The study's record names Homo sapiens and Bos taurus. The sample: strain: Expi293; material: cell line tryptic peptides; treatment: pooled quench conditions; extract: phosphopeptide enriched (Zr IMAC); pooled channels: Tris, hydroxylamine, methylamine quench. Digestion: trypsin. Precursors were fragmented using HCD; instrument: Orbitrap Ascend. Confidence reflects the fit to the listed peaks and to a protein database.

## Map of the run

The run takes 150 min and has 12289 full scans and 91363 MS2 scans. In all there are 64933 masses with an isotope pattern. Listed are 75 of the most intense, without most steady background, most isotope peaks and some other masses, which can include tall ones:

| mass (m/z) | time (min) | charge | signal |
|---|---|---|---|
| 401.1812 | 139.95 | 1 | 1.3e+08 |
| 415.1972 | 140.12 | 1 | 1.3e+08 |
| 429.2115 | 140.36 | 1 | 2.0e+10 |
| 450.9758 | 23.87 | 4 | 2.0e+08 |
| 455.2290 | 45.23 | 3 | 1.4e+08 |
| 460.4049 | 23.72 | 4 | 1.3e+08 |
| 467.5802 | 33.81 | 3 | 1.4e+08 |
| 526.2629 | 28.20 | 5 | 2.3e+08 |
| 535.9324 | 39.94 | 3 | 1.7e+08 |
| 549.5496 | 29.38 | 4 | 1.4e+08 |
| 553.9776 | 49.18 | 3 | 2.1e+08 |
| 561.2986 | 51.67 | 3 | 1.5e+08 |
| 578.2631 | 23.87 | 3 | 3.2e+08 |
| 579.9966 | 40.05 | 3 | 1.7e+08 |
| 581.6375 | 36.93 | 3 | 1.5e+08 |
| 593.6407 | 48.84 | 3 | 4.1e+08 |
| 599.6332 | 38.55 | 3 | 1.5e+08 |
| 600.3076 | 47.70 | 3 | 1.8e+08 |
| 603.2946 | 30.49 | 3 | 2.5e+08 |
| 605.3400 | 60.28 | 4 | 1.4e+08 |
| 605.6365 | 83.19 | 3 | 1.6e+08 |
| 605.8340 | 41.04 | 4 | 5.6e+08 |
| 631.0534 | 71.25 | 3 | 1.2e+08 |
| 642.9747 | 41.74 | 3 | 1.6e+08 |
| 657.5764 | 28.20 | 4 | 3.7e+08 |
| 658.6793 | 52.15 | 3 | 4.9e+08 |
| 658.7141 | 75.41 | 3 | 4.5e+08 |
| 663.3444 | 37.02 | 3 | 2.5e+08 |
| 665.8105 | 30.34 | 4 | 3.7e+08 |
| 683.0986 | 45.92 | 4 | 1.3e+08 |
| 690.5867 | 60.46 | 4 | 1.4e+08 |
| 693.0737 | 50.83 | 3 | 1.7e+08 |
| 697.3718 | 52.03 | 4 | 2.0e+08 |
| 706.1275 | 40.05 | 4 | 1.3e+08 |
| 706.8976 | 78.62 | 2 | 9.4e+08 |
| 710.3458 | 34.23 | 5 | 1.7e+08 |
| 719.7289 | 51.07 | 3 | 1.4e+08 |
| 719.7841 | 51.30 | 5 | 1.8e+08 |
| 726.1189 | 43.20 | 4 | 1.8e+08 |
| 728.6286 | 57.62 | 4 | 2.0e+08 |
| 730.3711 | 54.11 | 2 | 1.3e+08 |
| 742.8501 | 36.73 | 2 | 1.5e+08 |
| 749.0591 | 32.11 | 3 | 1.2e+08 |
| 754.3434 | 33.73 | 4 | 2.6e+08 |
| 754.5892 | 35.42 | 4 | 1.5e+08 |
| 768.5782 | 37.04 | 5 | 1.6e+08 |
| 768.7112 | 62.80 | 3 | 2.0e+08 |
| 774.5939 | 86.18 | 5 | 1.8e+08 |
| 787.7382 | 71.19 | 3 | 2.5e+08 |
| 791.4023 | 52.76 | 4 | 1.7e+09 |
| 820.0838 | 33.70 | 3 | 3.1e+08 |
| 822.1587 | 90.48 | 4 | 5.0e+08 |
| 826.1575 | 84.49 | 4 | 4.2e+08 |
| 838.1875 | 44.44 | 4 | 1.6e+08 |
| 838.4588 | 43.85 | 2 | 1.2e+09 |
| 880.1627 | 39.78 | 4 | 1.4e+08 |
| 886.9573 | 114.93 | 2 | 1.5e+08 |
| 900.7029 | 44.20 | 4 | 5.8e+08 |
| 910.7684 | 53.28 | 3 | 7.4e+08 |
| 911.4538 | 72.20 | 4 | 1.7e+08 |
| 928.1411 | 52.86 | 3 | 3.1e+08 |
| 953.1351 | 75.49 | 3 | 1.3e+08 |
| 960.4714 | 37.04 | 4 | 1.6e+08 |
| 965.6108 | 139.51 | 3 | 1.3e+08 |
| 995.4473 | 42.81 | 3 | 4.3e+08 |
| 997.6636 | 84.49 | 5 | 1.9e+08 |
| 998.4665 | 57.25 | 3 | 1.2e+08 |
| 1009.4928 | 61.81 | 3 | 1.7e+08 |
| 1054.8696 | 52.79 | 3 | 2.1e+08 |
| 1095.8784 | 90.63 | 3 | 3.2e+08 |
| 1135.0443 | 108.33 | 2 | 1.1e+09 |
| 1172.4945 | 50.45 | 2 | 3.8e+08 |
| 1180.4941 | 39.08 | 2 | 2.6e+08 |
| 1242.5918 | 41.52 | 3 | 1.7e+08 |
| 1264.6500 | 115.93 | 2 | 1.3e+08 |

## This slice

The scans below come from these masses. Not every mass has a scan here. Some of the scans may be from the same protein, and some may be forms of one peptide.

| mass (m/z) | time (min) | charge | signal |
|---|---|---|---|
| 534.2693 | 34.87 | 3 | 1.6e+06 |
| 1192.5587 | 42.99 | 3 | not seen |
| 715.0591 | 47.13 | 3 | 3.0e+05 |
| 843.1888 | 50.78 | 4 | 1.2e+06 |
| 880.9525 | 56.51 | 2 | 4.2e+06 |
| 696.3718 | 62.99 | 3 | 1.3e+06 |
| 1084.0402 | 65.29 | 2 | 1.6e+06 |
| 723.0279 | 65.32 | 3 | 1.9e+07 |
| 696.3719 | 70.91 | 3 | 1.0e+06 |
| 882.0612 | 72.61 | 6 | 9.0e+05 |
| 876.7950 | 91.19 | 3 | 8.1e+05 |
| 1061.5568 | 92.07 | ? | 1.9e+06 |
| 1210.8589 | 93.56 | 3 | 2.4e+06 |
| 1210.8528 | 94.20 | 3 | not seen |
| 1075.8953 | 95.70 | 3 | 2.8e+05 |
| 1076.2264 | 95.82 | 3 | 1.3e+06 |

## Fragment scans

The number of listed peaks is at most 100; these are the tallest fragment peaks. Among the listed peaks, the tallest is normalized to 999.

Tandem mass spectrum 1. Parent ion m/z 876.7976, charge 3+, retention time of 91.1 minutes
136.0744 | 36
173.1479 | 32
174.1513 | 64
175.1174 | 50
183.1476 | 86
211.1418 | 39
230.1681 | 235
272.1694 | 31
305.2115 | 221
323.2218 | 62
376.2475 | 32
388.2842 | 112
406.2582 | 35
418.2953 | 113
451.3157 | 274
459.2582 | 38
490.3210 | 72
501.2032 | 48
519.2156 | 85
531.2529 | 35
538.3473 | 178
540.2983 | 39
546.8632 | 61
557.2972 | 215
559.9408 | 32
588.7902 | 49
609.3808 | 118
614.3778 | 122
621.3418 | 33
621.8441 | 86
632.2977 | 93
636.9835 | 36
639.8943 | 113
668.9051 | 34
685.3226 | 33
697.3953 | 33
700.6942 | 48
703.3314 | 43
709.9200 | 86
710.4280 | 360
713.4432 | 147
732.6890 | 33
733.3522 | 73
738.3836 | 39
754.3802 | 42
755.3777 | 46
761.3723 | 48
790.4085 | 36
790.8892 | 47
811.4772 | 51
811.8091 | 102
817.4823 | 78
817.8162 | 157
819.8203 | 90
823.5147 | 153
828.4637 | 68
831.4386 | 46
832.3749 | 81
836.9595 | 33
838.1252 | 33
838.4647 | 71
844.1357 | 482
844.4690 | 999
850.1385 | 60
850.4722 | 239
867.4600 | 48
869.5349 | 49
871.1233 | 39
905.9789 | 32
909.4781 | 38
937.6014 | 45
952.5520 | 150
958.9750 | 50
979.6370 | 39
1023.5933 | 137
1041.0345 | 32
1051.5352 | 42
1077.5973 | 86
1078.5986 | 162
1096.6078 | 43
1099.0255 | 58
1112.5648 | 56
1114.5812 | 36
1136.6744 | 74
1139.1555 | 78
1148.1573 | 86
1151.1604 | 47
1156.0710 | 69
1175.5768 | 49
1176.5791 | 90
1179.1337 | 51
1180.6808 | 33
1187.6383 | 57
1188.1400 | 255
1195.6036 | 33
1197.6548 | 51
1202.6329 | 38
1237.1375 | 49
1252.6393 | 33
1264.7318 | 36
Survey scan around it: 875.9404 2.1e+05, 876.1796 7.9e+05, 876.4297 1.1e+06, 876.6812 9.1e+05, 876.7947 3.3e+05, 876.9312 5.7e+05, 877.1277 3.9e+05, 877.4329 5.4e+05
Candidates, best first:
1. (tmtpro)-IEK(tmtpro)IGEGT(ph)Y(ph)GVVYK(tmtpro) [very high, 99%]
Protein: Cyclin-dependent kinase 1 (CDK1, P06493)
Annotation:
mz,ion
844.4690,p-H3PO4(3+) 13C
844.1357,p-H3PO4(3+)
451.3157,y1
305.2115,whole tag
538.3473,b4-NH3(2+)
713.4432,y3
614.3778,y2
639.8943,b6(2+)
418.2953,b1
709.9200,b8-H3PO4(2+)
490.3210,b3(2+)
546.8632,b4(2+)
1112.5648,y6
869.5349,y5
831.4386,b9-H3PO4(2+)
871.1233,p-NH3(3+)
979.6370,b3
909.4781,b11-H3PO4(2+)
136.0744,Imm-Y
1195.6036,y7-H3PO4

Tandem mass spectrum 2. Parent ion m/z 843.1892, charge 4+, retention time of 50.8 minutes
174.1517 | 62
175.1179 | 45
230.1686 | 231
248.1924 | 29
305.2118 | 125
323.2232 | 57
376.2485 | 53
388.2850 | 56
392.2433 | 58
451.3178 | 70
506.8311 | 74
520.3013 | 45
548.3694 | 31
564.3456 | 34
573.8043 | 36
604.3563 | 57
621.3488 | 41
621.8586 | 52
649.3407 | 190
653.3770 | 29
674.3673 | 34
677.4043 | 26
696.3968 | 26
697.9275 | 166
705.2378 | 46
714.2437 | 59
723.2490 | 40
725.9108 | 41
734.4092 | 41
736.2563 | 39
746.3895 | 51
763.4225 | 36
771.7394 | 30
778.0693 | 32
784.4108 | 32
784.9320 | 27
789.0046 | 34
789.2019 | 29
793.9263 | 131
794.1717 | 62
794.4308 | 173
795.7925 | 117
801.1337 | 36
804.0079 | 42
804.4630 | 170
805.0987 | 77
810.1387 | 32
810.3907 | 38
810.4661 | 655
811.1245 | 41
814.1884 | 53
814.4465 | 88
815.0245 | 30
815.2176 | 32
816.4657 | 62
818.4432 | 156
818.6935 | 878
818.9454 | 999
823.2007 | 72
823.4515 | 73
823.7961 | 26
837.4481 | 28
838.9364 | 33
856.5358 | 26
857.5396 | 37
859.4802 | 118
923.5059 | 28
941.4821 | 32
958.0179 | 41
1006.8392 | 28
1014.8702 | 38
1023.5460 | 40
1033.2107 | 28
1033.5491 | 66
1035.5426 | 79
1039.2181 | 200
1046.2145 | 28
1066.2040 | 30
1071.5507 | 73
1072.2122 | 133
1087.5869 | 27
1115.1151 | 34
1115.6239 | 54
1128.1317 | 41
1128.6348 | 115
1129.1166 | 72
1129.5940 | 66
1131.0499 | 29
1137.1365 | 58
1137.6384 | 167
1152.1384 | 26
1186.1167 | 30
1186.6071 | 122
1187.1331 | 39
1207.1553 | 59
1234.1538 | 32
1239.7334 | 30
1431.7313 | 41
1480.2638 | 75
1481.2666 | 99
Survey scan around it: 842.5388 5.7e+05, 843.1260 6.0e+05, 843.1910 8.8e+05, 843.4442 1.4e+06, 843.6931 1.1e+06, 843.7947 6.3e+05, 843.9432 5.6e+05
Candidates, best first:
1. (tmtpro)-SQEPIPDDQK(tmtpro)VS(ph)DDDK(tmtpro)EK(tmtpro) [very high, 99%]
Protein: Protein LYRIC (MTDH, Q86UE4)
Annotation:
mz,ion
818.9454,p-H3PO4(4+) 13C
818.6935,p-H3PO4(4+)
649.3407,b3
305.2118,whole tag
859.4802,b5
506.8311,y3(2+)
1071.5507,b7
451.3178,y1
1207.1553,y13-H3PO4(2+)
392.2433,b1
621.8586,y5(2+)
746.3895,b4
520.3013,b2
621.3488,a3
958.0179,b12-H3PO4(2+)
763.4225,y8-H3PO4(2+)
564.3456,y4(2+)
838.9364,p-NH3(4+)
923.5059,b11(2+)

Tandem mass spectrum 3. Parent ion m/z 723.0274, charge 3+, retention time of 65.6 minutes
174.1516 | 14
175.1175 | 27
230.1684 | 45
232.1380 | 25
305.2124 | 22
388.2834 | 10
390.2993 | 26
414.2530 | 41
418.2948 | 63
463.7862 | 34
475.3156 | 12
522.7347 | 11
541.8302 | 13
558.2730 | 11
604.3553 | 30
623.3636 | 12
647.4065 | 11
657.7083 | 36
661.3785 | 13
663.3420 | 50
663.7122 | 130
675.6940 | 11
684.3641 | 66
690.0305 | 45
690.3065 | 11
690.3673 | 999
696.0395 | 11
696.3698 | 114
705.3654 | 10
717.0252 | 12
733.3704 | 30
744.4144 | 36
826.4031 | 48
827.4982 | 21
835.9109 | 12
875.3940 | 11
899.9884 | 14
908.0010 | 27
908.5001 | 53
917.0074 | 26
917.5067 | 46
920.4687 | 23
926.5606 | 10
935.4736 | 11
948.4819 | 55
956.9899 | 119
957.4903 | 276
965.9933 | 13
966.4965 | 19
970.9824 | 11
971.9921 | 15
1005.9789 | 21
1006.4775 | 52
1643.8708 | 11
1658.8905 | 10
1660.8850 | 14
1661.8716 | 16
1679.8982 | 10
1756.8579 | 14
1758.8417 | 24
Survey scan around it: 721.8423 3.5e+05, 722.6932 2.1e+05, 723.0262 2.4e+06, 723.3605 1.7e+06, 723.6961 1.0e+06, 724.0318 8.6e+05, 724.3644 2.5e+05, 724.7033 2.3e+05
Candidates, best first:
1. (tmtpro)-IGEGT(ph)Y(ph)GVVYK(tmtpro)GR [very high, 99%]
Protein: Cyclin-dependent kinase 1 (CDK1, P06493)
Annotation:
mz,ion
690.3673,p-H3PO4(3+)
418.2948,b1
663.3420,y8(2+)
826.4031,y12-H3PO4(2+)
414.2530,y4(2+)
744.4144,b5-H3PO4
463.7862,y5(2+)
733.3704,y10-H3PO4(2+)
604.3553,b3
175.1175,y1
390.2993,a1
232.1380,y2
305.2124,whole tag
827.4982,y4
541.8302,y7(2+)
661.3785,b4
717.0252,p-H2O(3+)
475.3156,b2
875.3940,y12(2+)
647.4065,y3-NH3
926.5606,y5

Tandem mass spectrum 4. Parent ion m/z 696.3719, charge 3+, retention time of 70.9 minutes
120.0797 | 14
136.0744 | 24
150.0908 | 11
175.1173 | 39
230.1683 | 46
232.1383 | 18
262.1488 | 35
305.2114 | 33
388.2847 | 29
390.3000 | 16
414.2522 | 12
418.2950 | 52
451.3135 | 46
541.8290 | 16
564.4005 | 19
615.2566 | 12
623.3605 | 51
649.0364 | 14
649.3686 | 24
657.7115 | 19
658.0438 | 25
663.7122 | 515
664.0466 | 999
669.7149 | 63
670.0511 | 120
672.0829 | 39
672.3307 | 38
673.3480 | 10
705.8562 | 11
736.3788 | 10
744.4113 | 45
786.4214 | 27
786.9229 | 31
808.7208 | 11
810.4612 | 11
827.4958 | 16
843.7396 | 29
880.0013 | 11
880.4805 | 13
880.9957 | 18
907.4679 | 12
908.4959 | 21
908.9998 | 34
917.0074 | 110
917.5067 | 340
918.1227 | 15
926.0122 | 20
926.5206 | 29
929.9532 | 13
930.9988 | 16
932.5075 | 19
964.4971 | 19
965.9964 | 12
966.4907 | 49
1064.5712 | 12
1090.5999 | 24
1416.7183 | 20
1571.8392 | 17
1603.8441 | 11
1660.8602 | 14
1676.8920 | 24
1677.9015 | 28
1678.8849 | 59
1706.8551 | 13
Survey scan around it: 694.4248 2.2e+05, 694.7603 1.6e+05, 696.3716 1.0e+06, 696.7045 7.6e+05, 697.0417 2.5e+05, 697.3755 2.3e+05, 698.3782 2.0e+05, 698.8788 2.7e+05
Compared with scan 3, this peptide measures about 79.97 Da lighter. Shared peaks include that scan's b1, y1, y2, y4, y4(2+) and y7(2+). Shifted by that mass, divided by the ion's charge: scan 3's y8(2+) to 623.3605.
Candidates, best first:
1. (tmtpro)-IGEGT(ph)YGVVYK(tmtpro)GR [very high, 99%]
Protein: Cyclin-dependent kinase 1 (CDK1, P06493)
Annotation:
mz,ion
664.0466,p-H3PO4(3+) 13C
663.7122,p-H3PO4(3+)
418.2950,b1
623.3605,y8(2+)
744.4113,b5-H3PO4
175.1173,y1
305.2114,whole tag
786.9229,y12-H3PO4(2+) 13C
786.4214,y12-H3PO4(2+)
136.0744,Imm-Y
964.4971,b7-H3PO4
232.1383,y2
1571.8392,y12-H3PO4
827.4958,y4
541.8290,y7(2+)
390.3000,a1
907.4679,b6-H3PO4
414.2522,y4(2+)

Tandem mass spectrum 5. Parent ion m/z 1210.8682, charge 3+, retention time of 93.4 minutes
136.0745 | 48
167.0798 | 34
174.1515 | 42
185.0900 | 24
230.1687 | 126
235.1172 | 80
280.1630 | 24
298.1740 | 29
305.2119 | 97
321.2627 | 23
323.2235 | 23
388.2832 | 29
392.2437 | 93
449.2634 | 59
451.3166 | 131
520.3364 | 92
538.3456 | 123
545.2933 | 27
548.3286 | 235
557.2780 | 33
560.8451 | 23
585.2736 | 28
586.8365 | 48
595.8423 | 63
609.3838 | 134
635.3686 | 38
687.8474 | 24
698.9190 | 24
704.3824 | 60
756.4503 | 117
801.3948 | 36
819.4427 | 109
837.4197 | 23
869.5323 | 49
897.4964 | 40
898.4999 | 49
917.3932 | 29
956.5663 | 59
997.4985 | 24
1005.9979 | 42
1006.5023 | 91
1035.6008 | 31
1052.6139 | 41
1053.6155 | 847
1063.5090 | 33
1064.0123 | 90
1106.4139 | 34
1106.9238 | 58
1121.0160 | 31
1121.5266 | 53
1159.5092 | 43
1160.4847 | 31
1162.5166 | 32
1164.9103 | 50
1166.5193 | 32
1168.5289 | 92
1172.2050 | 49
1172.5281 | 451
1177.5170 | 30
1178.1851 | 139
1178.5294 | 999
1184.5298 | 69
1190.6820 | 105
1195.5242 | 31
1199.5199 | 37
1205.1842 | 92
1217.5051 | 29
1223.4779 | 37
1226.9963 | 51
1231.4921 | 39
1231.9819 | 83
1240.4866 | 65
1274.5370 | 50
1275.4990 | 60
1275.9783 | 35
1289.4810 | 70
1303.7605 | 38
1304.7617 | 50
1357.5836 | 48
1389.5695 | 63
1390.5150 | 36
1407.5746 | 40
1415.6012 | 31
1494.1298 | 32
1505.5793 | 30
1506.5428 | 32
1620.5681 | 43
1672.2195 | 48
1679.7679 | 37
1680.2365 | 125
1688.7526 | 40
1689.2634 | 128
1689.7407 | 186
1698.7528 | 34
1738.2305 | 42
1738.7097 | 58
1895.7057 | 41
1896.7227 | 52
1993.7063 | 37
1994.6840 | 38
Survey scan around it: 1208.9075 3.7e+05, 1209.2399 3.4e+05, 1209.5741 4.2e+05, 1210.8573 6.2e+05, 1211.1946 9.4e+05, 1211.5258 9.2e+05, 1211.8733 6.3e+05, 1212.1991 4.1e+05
Candidates, best first:
1. (tmtpro)-SGVSS(ph)DNEDDDDEEDGNYLHPSLFASK(tmtpro) [high, 90%]
2. (tmtpro)-SGVS(ph)SDNEDDDDEEDGNYLHPSLFASK(tmtpro) [very low, 10%]
Protein: Splicing factor, suppressor of white-apricot homolog (SFSWAP, Q12872)
Annotation for the leading candidate:
mz,ion
1178.5294,y18(2+)
1053.6155,y7
548.3286,b3
1178.1851,p-H3PO4(3+)
609.3838,y3
451.3166,y1
538.3456,y2
756.4503,y4
819.4427,y12(2+)
1190.6820,y8
305.2119,whole tag
392.2437,b1
1205.1842,p-NH3(3+)
520.3364,a3
1006.5023,y15(2+) 13C
235.1172,int(HP)
1289.4810,b20(2+)
1240.4866,b20-H3PO4(2+)
595.8423,y8(2+)
1275.4990,b9
704.3824,b5-H3PO4
449.2634,b2
956.5663,y6
1121.5266,y17(2+) 13C
1896.7227,b15-H3PO4 13C
1304.7617,y9 13C
869.5323,y5
1357.5836,y21(2+)
586.8365,y8-H2O(2+)
136.0745,Imm-Y
1620.5681,b12
1005.9979,y15(2+)
1895.7057,b15-H3PO4
1407.5746,b11-H3PO4
1303.7605,y9
635.3686,b4
1993.7063,b15
1390.5150,b10
167.0798,int(PS-H2O)
1063.5090,y16(2+)
1035.6008,y7-H2O
1121.0160,y17(2+)
1160.4847,b8
1177.5170,b9-H3PO4
298.1740,int(PSL)
917.3932,b6
185.0900,int(PS)
280.1630,int(PSL-H2O)
997.4985,y15-NH3(2+)

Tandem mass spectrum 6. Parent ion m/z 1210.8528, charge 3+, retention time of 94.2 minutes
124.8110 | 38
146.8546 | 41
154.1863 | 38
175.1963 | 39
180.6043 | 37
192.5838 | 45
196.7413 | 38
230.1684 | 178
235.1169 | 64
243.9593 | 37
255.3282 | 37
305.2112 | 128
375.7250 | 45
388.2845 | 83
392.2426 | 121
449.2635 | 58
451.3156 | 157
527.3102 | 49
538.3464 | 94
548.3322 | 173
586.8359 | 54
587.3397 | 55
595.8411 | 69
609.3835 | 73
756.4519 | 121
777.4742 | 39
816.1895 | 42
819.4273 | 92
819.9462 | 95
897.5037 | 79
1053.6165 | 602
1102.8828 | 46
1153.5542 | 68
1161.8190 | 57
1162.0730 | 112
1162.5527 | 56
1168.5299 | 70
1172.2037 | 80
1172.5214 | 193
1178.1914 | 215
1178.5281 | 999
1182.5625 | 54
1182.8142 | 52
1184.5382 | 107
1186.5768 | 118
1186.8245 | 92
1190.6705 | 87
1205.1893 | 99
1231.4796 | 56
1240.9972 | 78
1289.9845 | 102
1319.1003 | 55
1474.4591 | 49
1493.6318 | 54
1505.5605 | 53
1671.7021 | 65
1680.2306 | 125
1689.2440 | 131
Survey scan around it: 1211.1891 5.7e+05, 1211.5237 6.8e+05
Same precursor as scan 5. Recurring here: that scan's y1, y2, y3, y4, y7, y8, y8(2+) and y18(2+).
Candidates, best first:
1. (tmtpro)-SGVSS(ph)DNEDDDDEEDGNYLHPSLFASK(tmtpro) [low, 50%]
2. (tmtpro)-SGVS(ph)SDNEDDDDEEDGNYLHPSLFASK(tmtpro) [very low, 35%]
Protein: Splicing factor, suppressor of white-apricot homolog (SFSWAP, Q12872)
Annotation for the leading candidate:
mz,ion
1178.5281,y18(2+)
1053.6165,y7
1178.1914,p-H3PO4(3+)
548.3322,b3
451.3156,y1
305.2112,whole tag
392.2426,b1
756.4519,y4
1205.1893,p-NH3(3+)
538.3464,y2
1190.6705,y8
609.3835,y3
595.8411,y8(2+)
235.1169,int(HP)
449.2635,b2
587.3397,y8-H2O(2+) 13C
586.8359,y8-H2O(2+)
527.3102,y7(2+)

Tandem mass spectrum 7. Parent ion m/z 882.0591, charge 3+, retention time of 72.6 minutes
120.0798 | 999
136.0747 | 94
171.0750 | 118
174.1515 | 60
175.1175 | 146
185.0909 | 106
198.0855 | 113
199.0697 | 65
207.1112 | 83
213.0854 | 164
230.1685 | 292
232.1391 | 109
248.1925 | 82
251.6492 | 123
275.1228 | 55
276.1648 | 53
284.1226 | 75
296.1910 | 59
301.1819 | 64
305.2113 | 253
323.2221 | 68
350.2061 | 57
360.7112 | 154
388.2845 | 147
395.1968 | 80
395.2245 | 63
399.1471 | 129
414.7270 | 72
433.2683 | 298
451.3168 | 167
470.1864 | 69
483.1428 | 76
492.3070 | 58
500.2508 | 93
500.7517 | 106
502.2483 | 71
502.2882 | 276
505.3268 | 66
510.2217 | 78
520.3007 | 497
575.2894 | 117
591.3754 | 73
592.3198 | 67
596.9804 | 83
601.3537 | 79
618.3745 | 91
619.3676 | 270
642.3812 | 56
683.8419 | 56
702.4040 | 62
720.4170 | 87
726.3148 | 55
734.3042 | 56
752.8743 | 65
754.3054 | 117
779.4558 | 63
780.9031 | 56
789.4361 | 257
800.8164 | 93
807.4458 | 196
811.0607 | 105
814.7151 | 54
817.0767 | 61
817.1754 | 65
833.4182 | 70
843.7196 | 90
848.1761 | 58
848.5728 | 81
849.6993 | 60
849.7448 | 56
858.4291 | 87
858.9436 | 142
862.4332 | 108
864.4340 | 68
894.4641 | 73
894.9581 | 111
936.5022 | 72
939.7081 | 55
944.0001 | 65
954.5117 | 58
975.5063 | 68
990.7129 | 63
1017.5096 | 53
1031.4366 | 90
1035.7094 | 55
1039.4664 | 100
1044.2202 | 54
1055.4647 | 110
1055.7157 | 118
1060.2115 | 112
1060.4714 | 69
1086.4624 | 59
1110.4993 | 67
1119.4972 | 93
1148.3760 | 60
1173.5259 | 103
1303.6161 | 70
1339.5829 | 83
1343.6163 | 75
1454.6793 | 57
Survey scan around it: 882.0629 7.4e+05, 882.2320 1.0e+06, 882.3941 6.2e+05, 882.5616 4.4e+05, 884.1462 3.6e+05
Candidates, best first:
1. (tmtpro)-SLHGEFSASDS(ph)S(ph)LTDIQETR [very low, 20%]
2. (tmtpro)-SLHGEFSAS(ph)DSS(ph)LTDIQETR [very low, 15%]
3. (tmtpro)-SLHGEFSAS(ph)DS(ph)SLTDIQETR [very low, 15%]
4. (tmtpro)-SLHGEFS(ph)AS(ph)DSSLTDIQETR [very low, 10%]
5. other [low, 40%]
Protein: Signal-induced proliferation-associated 1-like protein 1 (SIPA1L1, O43166), if the peptide is right
Annotation for the leading candidate:
mz,ion
120.0798,Imm-F
305.2113,whole tag
175.1175,y1
414.7270,b5(2+)
975.5063,b6
505.3268,b2
350.2061,b4(2+)
642.3812,b3
276.1648,y2

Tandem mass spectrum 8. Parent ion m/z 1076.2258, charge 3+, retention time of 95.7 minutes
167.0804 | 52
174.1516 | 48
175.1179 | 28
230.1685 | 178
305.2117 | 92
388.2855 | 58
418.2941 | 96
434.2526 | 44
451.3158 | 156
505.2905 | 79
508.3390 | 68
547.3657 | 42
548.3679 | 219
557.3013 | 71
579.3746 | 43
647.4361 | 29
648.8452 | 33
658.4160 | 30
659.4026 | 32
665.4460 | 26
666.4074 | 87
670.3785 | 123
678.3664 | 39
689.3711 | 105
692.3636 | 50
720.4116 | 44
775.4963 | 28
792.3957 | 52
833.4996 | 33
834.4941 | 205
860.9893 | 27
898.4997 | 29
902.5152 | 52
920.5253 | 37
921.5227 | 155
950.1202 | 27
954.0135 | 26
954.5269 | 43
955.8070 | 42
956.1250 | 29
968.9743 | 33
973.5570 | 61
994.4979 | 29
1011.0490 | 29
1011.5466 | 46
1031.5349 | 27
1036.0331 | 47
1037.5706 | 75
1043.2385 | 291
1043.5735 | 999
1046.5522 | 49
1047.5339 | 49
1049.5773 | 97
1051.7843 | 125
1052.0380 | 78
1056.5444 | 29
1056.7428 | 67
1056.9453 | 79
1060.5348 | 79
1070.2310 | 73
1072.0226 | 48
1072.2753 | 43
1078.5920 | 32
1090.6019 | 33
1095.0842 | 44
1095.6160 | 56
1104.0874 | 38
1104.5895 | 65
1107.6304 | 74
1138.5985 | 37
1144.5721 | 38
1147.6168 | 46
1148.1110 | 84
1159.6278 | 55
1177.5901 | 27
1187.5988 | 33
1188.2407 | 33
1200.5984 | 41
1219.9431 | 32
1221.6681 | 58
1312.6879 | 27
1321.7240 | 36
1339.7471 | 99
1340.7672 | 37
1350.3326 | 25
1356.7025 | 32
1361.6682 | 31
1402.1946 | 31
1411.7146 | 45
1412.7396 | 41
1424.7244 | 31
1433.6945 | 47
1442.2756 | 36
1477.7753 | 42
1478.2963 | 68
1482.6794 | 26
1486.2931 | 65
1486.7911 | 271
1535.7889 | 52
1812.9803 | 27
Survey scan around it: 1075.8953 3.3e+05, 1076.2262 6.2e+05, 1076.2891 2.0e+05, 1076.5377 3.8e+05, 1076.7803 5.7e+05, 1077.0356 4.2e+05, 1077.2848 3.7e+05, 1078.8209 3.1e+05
Candidates, best first:
1. (tmtpro)-LSSQIS(ph)AGEEK(tmtpro)WNSVSPASAGK(tmtpro) with an M+1 precursor [very high, 98%]
Protein: Protein LYRIC (MTDH, Q86UE4)
Annotation:
mz,ion
1043.5735,p-H3PO4(3+) 13C
1043.2385,p-H3PO4(3+)
834.4941,y6
451.3158,y1
921.5227,y7
1049.5773,y14(2+)
418.2941,b1
305.2117,whole tag
666.4074,y4
1148.1110,y17-H3PO4(2+)
1107.6304,y9
1070.2310,p-NH3(3+)
508.3390,y2
1104.5895,y16-H2O(2+)
973.5570,b7-H3PO4
1221.6681,y10
1159.6278,b9-H3PO4
902.5152,b6-H3PO4
1147.6168,b16-H3PO4(2+)
1011.5466,b13-H3PO4(2+) 13C
720.4116,b4
579.3746,y3
1104.0874,b15-H3PO4(2+)
1144.5721,b15-NH3(2+)
920.5253,y12(2+)
833.4996,b5
1090.6019,y9-NH3
1187.5988,b16-H2O(2+)
994.4979,b12-NH3(2+)
1011.0490,b13-H3PO4(2+)
860.9893,b11-H3PO4(2+)
954.0135,b12-H3PO4(2+)

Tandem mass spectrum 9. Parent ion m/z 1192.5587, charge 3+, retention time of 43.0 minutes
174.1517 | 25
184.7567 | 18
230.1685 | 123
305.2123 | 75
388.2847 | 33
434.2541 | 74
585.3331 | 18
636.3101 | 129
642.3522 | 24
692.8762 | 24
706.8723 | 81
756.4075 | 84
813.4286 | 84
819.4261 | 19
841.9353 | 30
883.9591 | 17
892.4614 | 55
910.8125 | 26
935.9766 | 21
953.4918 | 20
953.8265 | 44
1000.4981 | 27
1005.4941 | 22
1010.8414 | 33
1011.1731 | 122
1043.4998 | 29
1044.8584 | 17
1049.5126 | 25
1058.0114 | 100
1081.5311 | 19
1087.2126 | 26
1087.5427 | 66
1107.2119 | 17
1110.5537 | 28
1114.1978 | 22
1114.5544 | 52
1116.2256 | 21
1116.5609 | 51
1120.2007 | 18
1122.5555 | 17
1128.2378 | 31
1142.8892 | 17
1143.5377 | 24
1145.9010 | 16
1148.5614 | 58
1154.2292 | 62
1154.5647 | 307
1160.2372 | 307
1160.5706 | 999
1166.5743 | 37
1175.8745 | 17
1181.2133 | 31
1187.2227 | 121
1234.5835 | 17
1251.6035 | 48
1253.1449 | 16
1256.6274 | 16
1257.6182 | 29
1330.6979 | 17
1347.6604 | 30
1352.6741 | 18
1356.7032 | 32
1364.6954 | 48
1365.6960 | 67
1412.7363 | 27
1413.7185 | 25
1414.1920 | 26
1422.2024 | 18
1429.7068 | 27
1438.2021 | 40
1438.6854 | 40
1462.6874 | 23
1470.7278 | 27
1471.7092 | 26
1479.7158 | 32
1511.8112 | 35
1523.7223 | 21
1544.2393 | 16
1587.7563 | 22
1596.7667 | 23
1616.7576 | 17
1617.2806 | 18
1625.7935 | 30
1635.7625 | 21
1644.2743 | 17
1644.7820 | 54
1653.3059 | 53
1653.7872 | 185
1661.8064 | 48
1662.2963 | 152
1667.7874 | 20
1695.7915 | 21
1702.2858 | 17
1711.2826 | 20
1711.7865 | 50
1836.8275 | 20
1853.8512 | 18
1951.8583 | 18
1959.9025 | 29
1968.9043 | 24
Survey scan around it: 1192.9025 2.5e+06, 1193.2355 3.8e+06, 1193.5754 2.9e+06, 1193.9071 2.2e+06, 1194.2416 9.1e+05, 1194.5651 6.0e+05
Candidates, best first: unknown

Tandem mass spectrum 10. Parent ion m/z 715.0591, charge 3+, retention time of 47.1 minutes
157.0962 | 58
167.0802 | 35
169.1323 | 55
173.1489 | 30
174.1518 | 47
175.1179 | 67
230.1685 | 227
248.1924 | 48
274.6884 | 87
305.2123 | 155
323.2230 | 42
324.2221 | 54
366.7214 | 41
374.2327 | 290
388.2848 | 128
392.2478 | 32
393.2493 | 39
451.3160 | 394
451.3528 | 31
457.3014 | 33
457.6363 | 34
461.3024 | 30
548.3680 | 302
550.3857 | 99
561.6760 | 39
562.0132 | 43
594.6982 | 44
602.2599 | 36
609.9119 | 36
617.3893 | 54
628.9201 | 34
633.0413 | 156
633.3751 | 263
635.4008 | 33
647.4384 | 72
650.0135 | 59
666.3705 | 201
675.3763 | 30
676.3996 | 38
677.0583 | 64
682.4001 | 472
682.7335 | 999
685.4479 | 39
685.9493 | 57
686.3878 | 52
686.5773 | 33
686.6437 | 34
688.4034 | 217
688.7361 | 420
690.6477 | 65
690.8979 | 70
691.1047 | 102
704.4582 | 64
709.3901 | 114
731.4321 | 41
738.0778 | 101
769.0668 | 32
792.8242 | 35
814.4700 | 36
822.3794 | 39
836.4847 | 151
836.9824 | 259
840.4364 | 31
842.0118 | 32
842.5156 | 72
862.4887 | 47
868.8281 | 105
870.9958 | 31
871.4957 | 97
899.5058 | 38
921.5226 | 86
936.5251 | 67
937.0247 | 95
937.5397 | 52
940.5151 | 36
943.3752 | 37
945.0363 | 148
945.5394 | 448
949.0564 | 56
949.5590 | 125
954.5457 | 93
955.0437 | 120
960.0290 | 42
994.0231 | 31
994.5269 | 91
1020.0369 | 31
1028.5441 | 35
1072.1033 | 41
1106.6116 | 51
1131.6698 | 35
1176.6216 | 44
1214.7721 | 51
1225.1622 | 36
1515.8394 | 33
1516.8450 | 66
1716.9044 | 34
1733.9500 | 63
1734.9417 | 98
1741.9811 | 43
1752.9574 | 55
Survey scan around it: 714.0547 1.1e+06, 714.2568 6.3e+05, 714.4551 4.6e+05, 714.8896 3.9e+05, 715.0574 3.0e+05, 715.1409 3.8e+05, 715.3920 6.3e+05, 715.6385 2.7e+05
Candidates, best first: no reliable match

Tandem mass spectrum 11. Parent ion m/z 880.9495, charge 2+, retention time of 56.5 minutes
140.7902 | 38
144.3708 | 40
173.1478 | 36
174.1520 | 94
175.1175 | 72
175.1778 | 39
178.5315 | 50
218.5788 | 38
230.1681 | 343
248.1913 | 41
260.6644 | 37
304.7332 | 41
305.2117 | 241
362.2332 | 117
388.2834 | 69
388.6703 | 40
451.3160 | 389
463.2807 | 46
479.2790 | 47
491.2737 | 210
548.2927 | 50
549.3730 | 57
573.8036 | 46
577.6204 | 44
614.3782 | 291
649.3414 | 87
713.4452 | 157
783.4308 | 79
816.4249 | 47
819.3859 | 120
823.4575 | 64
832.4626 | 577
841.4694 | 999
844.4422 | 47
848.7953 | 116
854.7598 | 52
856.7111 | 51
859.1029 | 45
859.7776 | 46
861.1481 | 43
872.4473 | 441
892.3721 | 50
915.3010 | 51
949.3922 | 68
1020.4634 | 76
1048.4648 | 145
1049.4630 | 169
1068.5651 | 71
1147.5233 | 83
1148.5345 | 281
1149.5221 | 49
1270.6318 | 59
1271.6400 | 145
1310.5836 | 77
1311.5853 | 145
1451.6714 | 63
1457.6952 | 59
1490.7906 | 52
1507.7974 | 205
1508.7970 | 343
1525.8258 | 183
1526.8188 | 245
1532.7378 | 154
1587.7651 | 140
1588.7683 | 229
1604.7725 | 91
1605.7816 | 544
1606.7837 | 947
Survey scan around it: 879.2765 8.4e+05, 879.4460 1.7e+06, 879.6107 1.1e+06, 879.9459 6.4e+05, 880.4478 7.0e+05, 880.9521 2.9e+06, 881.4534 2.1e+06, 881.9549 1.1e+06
Against scan 1, this peptide measures about 867.49 Da lighter. Recurring here: that scan's y1, y2 and y3.
Candidates, best first:
1. (tmtpro)-GEGTY(ph)GVVYK(tmtpro) [very high, 99%]
Protein: Cyclin-dependent kinase 1 (CDK1, P06493) (or a close relative)
Annotation:
mz,ion
872.4473,p-NH3(2+)
451.3160,y1
614.3782,y2
305.2117,whole tag
491.2737,b2
1049.4630,b7 13C
713.4452,y3
1048.4648,b7
362.2332,b1
649.3414,b4
1147.5233,b8
1310.5836,b9
1020.4634,a7
949.3922,b6
1270.6318,y8
892.3721,b5
548.2927,b3
463.2807,a2

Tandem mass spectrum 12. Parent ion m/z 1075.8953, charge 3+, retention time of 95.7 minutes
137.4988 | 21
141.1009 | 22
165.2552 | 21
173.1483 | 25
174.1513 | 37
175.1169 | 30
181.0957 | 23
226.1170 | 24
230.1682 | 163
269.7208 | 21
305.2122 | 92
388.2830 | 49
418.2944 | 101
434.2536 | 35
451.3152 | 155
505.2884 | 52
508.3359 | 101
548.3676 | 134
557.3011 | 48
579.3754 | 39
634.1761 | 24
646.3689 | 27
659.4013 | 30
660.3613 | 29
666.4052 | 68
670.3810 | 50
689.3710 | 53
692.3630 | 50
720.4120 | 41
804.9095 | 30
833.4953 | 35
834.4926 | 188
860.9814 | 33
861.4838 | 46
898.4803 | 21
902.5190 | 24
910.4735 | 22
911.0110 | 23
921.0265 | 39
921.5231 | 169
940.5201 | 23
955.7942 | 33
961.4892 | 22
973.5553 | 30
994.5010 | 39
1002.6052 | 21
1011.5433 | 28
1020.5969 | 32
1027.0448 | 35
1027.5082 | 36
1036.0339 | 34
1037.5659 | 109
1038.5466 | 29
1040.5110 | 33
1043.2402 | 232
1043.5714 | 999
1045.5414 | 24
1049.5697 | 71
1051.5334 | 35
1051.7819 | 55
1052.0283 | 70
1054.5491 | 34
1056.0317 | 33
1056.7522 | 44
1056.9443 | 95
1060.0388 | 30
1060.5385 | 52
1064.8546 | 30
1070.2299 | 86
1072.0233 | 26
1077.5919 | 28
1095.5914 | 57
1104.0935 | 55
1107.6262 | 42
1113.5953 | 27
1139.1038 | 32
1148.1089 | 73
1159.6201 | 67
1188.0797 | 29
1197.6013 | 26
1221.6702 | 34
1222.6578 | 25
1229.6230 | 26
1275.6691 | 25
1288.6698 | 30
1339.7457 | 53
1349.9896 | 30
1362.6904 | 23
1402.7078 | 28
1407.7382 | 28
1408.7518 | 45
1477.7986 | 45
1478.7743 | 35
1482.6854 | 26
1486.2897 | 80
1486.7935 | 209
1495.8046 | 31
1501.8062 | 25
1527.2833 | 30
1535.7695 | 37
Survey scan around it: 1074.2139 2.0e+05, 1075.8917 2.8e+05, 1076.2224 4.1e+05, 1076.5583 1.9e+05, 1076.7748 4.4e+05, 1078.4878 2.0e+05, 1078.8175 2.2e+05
Candidates, best first:
1. (tmtpro)-LSSQIS(ph)AGEEK(tmtpro)WNSVSPASAGK(tmtpro) [very high, 99%]
Protein: Protein LYRIC (MTDH, Q86UE4)
Annotation:
mz,ion
1043.2402,p-H3PO4(3+)
834.4926,y6
921.5231,y7
451.3152,y1
508.3359,y2
418.2944,b1
305.2122,whole tag
1070.2299,p-NH3(3+)
1148.1089,y17-H3PO4(2+)
1049.5697,y14(2+)
1052.0283,b13-NH3(2+) 13C
666.4052,y4
1159.6201,b9-H3PO4
1104.0935,b15-H3PO4(2+)
1060.5385,b13(2+) 13C
861.4838,b11-H3PO4(2+) 13C
1408.7518,y11 13C
1107.6262,y9
720.4120,b4
994.5010,b12-NH3(2+)
579.3754,y3
833.4953,b5
1051.5334,b13-NH3(2+)
1221.6702,y10
1054.5491,b14-H3PO4(2+)
860.9814,b11-H3PO4(2+)
1020.5969,y8
1288.6698,b10-H3PO4
1060.0388,b13(2+)
973.5553,b7-H3PO4
1188.0797,b16-NH3(2+)
1407.7382,y11
1113.5953,y16(2+)
902.5190,b6-H3PO4

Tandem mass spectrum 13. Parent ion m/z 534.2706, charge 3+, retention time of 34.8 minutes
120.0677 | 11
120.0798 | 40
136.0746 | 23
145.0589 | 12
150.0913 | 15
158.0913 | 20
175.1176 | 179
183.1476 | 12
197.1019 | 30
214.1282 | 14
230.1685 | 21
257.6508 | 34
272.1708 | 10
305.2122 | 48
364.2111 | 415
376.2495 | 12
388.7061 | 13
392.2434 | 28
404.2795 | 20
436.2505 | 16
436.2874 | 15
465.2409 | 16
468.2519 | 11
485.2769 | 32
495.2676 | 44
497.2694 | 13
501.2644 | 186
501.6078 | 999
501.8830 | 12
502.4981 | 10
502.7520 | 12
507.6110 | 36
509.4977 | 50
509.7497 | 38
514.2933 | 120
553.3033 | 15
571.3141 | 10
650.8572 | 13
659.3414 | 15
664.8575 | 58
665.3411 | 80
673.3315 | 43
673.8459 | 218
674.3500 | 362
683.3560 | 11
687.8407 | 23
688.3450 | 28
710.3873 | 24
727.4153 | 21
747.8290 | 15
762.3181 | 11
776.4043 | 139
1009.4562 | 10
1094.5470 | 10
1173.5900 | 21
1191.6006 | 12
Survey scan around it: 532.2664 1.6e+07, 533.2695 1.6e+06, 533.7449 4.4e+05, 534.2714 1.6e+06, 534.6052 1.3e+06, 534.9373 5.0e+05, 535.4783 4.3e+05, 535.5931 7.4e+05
Candidates, best first:
1. (tmtpro)-SIS(ph)SDGRPLER [moderate, 80%]
2. (tmtpro)-S(ph)ISSDGRPLER [very low, 10%]
3. (tmtpro)-SISS(ph)DGRPLER [very low, 5%]
Protein: Signal-induced proliferation-associated 1-like protein 1 (SIPA1L1, O43166)
Annotation for the leading candidate:
mz,ion
501.6078,p-H3PO4(3+)
364.2111,y6(2+)
175.1176,y1
776.4043,b5-H3PO4
514.2933,y4
664.8575,b10-H3PO4(2+)
305.2122,whole tag
495.2676,b7-H3PO4(2+)
257.6508,y4(2+)
392.2434,b1
710.3873,y6-NH3
727.4153,y6
158.0913,y1-NH3
465.2409,y8(2+)
214.1282,int(GR)
497.2694,y4-NH3

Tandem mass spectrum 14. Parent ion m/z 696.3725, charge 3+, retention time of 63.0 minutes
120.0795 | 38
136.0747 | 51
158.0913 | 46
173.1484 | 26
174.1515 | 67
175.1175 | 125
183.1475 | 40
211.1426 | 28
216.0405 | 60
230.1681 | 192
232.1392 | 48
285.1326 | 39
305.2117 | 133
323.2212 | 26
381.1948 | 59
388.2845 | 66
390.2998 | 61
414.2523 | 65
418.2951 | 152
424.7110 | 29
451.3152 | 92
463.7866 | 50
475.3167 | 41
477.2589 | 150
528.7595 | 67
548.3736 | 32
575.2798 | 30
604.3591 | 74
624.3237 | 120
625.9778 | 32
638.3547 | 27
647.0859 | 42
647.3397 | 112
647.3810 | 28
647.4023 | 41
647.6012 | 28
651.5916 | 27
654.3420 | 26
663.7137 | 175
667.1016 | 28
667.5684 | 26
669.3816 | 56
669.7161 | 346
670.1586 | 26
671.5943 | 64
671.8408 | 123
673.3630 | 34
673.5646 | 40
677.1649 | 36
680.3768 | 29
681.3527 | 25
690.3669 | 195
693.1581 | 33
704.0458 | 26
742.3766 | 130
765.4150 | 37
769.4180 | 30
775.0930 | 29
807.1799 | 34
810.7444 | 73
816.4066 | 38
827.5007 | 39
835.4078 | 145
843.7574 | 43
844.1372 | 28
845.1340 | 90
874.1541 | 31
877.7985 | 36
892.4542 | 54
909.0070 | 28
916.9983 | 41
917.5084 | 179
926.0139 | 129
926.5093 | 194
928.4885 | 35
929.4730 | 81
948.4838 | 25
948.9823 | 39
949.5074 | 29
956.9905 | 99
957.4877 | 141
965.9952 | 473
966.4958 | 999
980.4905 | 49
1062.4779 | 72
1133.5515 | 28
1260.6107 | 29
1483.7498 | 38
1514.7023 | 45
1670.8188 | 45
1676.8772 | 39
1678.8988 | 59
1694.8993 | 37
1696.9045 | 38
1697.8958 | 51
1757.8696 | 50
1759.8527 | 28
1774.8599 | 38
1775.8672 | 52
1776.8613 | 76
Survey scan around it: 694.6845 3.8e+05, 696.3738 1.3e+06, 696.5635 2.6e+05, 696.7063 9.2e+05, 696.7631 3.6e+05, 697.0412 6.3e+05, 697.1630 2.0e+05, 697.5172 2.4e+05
The same precursor as scan 4, but 8 min earlier. A modification may sit on another residue here, which would move the fragments between the two sites. Shared peaks include scan 4's b1, y1, y2, y4 and y4(2+).
Candidates, best first:
1. (tmtpro)-IGEGTY(ph)GVVYK(tmtpro)GR [very high, 98%]
Protein: Cyclin-dependent kinase 1 (CDK1, P06493)
Annotation:
mz,ion
690.3669,p-H2O(3+)
663.7137,p-H3PO4(3+)
418.2951,b1
835.4078,y12(2+)
957.4877,b12(2+) 13C
305.2117,whole tag
742.3766,y10(2+)
175.1175,y1
956.9905,b12(2+)
604.3591,b3
1062.4779,b7
414.2523,y4(2+)
390.2998,a1
216.0405,Imm-Y(ph)
136.0747,Imm-Y
463.7866,y5(2+)
232.1392,y2
158.0913,y1-NH3
475.3167,b2
647.4023,y3-NH3
948.9823,b12-NH3(2+) 13C
827.5007,y4
1483.7498,y10
928.4885,b11(2+)
1260.6107,b9
948.4838,b12-NH3(2+)

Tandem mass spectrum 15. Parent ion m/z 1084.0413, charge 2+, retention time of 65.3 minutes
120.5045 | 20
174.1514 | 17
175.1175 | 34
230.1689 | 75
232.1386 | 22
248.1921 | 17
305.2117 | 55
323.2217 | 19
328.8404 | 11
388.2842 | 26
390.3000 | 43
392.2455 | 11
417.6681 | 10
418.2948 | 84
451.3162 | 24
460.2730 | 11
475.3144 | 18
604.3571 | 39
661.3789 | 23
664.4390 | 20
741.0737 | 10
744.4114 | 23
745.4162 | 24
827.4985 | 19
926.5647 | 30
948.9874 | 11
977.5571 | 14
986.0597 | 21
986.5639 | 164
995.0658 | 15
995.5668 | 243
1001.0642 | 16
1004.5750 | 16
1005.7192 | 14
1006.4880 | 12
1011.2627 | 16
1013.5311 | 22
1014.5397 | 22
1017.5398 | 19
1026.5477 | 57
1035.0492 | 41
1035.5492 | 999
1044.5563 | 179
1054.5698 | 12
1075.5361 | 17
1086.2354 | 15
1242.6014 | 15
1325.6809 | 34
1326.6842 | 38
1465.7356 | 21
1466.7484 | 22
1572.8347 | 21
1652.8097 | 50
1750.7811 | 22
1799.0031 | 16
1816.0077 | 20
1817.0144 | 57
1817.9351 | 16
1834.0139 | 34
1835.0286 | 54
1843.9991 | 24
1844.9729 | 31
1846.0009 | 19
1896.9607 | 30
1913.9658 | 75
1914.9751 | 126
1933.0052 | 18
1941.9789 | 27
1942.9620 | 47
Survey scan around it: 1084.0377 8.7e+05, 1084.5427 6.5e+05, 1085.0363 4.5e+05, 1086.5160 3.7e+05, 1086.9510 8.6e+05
The same neutral mass as scan 3, in a different charge state and at about the same time. The peaks in common include scan 3's b1, b2, b3, b4, y1, y2, y4 and y5.
Candidates, best first:
1. (tmtpro)-IGEGT(ph)Y(ph)GVVYK(tmtpro)GR [high, 90%]
Protein: Cyclin-dependent kinase 1 (CDK1, P06493)
Annotation:
mz,ion
418.2948,b1
305.2117,whole tag
390.3000,a1
1035.0492,p-H3PO4(2+)
604.3571,b3
1326.6842,y8 13C
1325.6809,y8
175.1175,y1
926.5647,y5
661.3789,b4
744.4114,b5-H3PO4
232.1386,y2
1466.7484,y10-H3PO4 13C
1465.7356,y10-H3PO4
664.4390,y3
827.4985,y4
475.3144,b2
1242.6014,b9-H3PO4

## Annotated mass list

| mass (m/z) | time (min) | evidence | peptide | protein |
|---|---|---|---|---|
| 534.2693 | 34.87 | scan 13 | (tmtpro)-SIS(ph)SDGRPLER (site uncertain) | SIPA1L1 |
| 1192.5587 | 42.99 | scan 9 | unknown | - |
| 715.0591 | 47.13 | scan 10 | unknown | - |
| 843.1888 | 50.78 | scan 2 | (tmtpro)-SQEPIPDDQK(tmtpro)VS(ph)DDDK(tmtpro)EK(tmtpro) | MTDH |
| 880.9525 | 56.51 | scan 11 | (tmtpro)-GEGTY(ph)GVVYK(tmtpro) | CDK1 (or a close relative) |
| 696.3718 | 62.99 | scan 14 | (tmtpro)-IGEGTY(ph)GVVYK(tmtpro)GR | CDK1 |
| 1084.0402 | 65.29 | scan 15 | (tmtpro)-IGEGT(ph)Y(ph)GVVYK(tmtpro)GR | CDK1 |
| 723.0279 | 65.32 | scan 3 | (tmtpro)-IGEGT(ph)Y(ph)GVVYK(tmtpro)GR | CDK1 |
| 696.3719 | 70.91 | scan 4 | (tmtpro)-IGEGT(ph)YGVVYK(tmtpro)GR | CDK1 |
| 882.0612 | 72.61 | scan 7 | (tmtpro)-SLHGEFSASDS(ph)S(ph)LTDIQETR (only a guess) | SIPA1L1, if the peptide is right |
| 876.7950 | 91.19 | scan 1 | (tmtpro)-IEK(tmtpro)IGEGT(ph)Y(ph)GVVYK(tmtpro) | CDK1 |
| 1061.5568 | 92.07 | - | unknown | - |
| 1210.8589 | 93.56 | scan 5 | (tmtpro)-SGVSS(ph)DNEDDDDEEDGNYLHPSLFASK(tmtpro) (site uncertain) | SFSWAP |
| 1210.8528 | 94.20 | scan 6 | (tmtpro)-SGVSS(ph)DNEDDDDEEDGNYLHPSLFASK(tmtpro) (site uncertain) | SFSWAP |
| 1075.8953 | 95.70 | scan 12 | (tmtpro)-LSSQIS(ph)AGEEK(tmtpro)WNSVSPASAGK(tmtpro) | MTDH |
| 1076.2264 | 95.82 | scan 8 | (tmtpro)-LSSQIS(ph)AGEEK(tmtpro)WNSVSPASAGK(tmtpro) with an M+1 precursor | MTDH |

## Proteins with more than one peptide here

- Scans 1, 3, 4, 11, 14 and 15: 3 peptides of Cyclin-dependent kinase 1 (CDK1, P06493). These scans cover residues 7-22 of its 297 residues. 1 of the peptides could also come from a close relative.
- Scans 2, 8 and 12: 2 peptides of Protein LYRIC (MTDH, Q86UE4). These scans cover residues 293-314 and 415-432 of its 582 residues.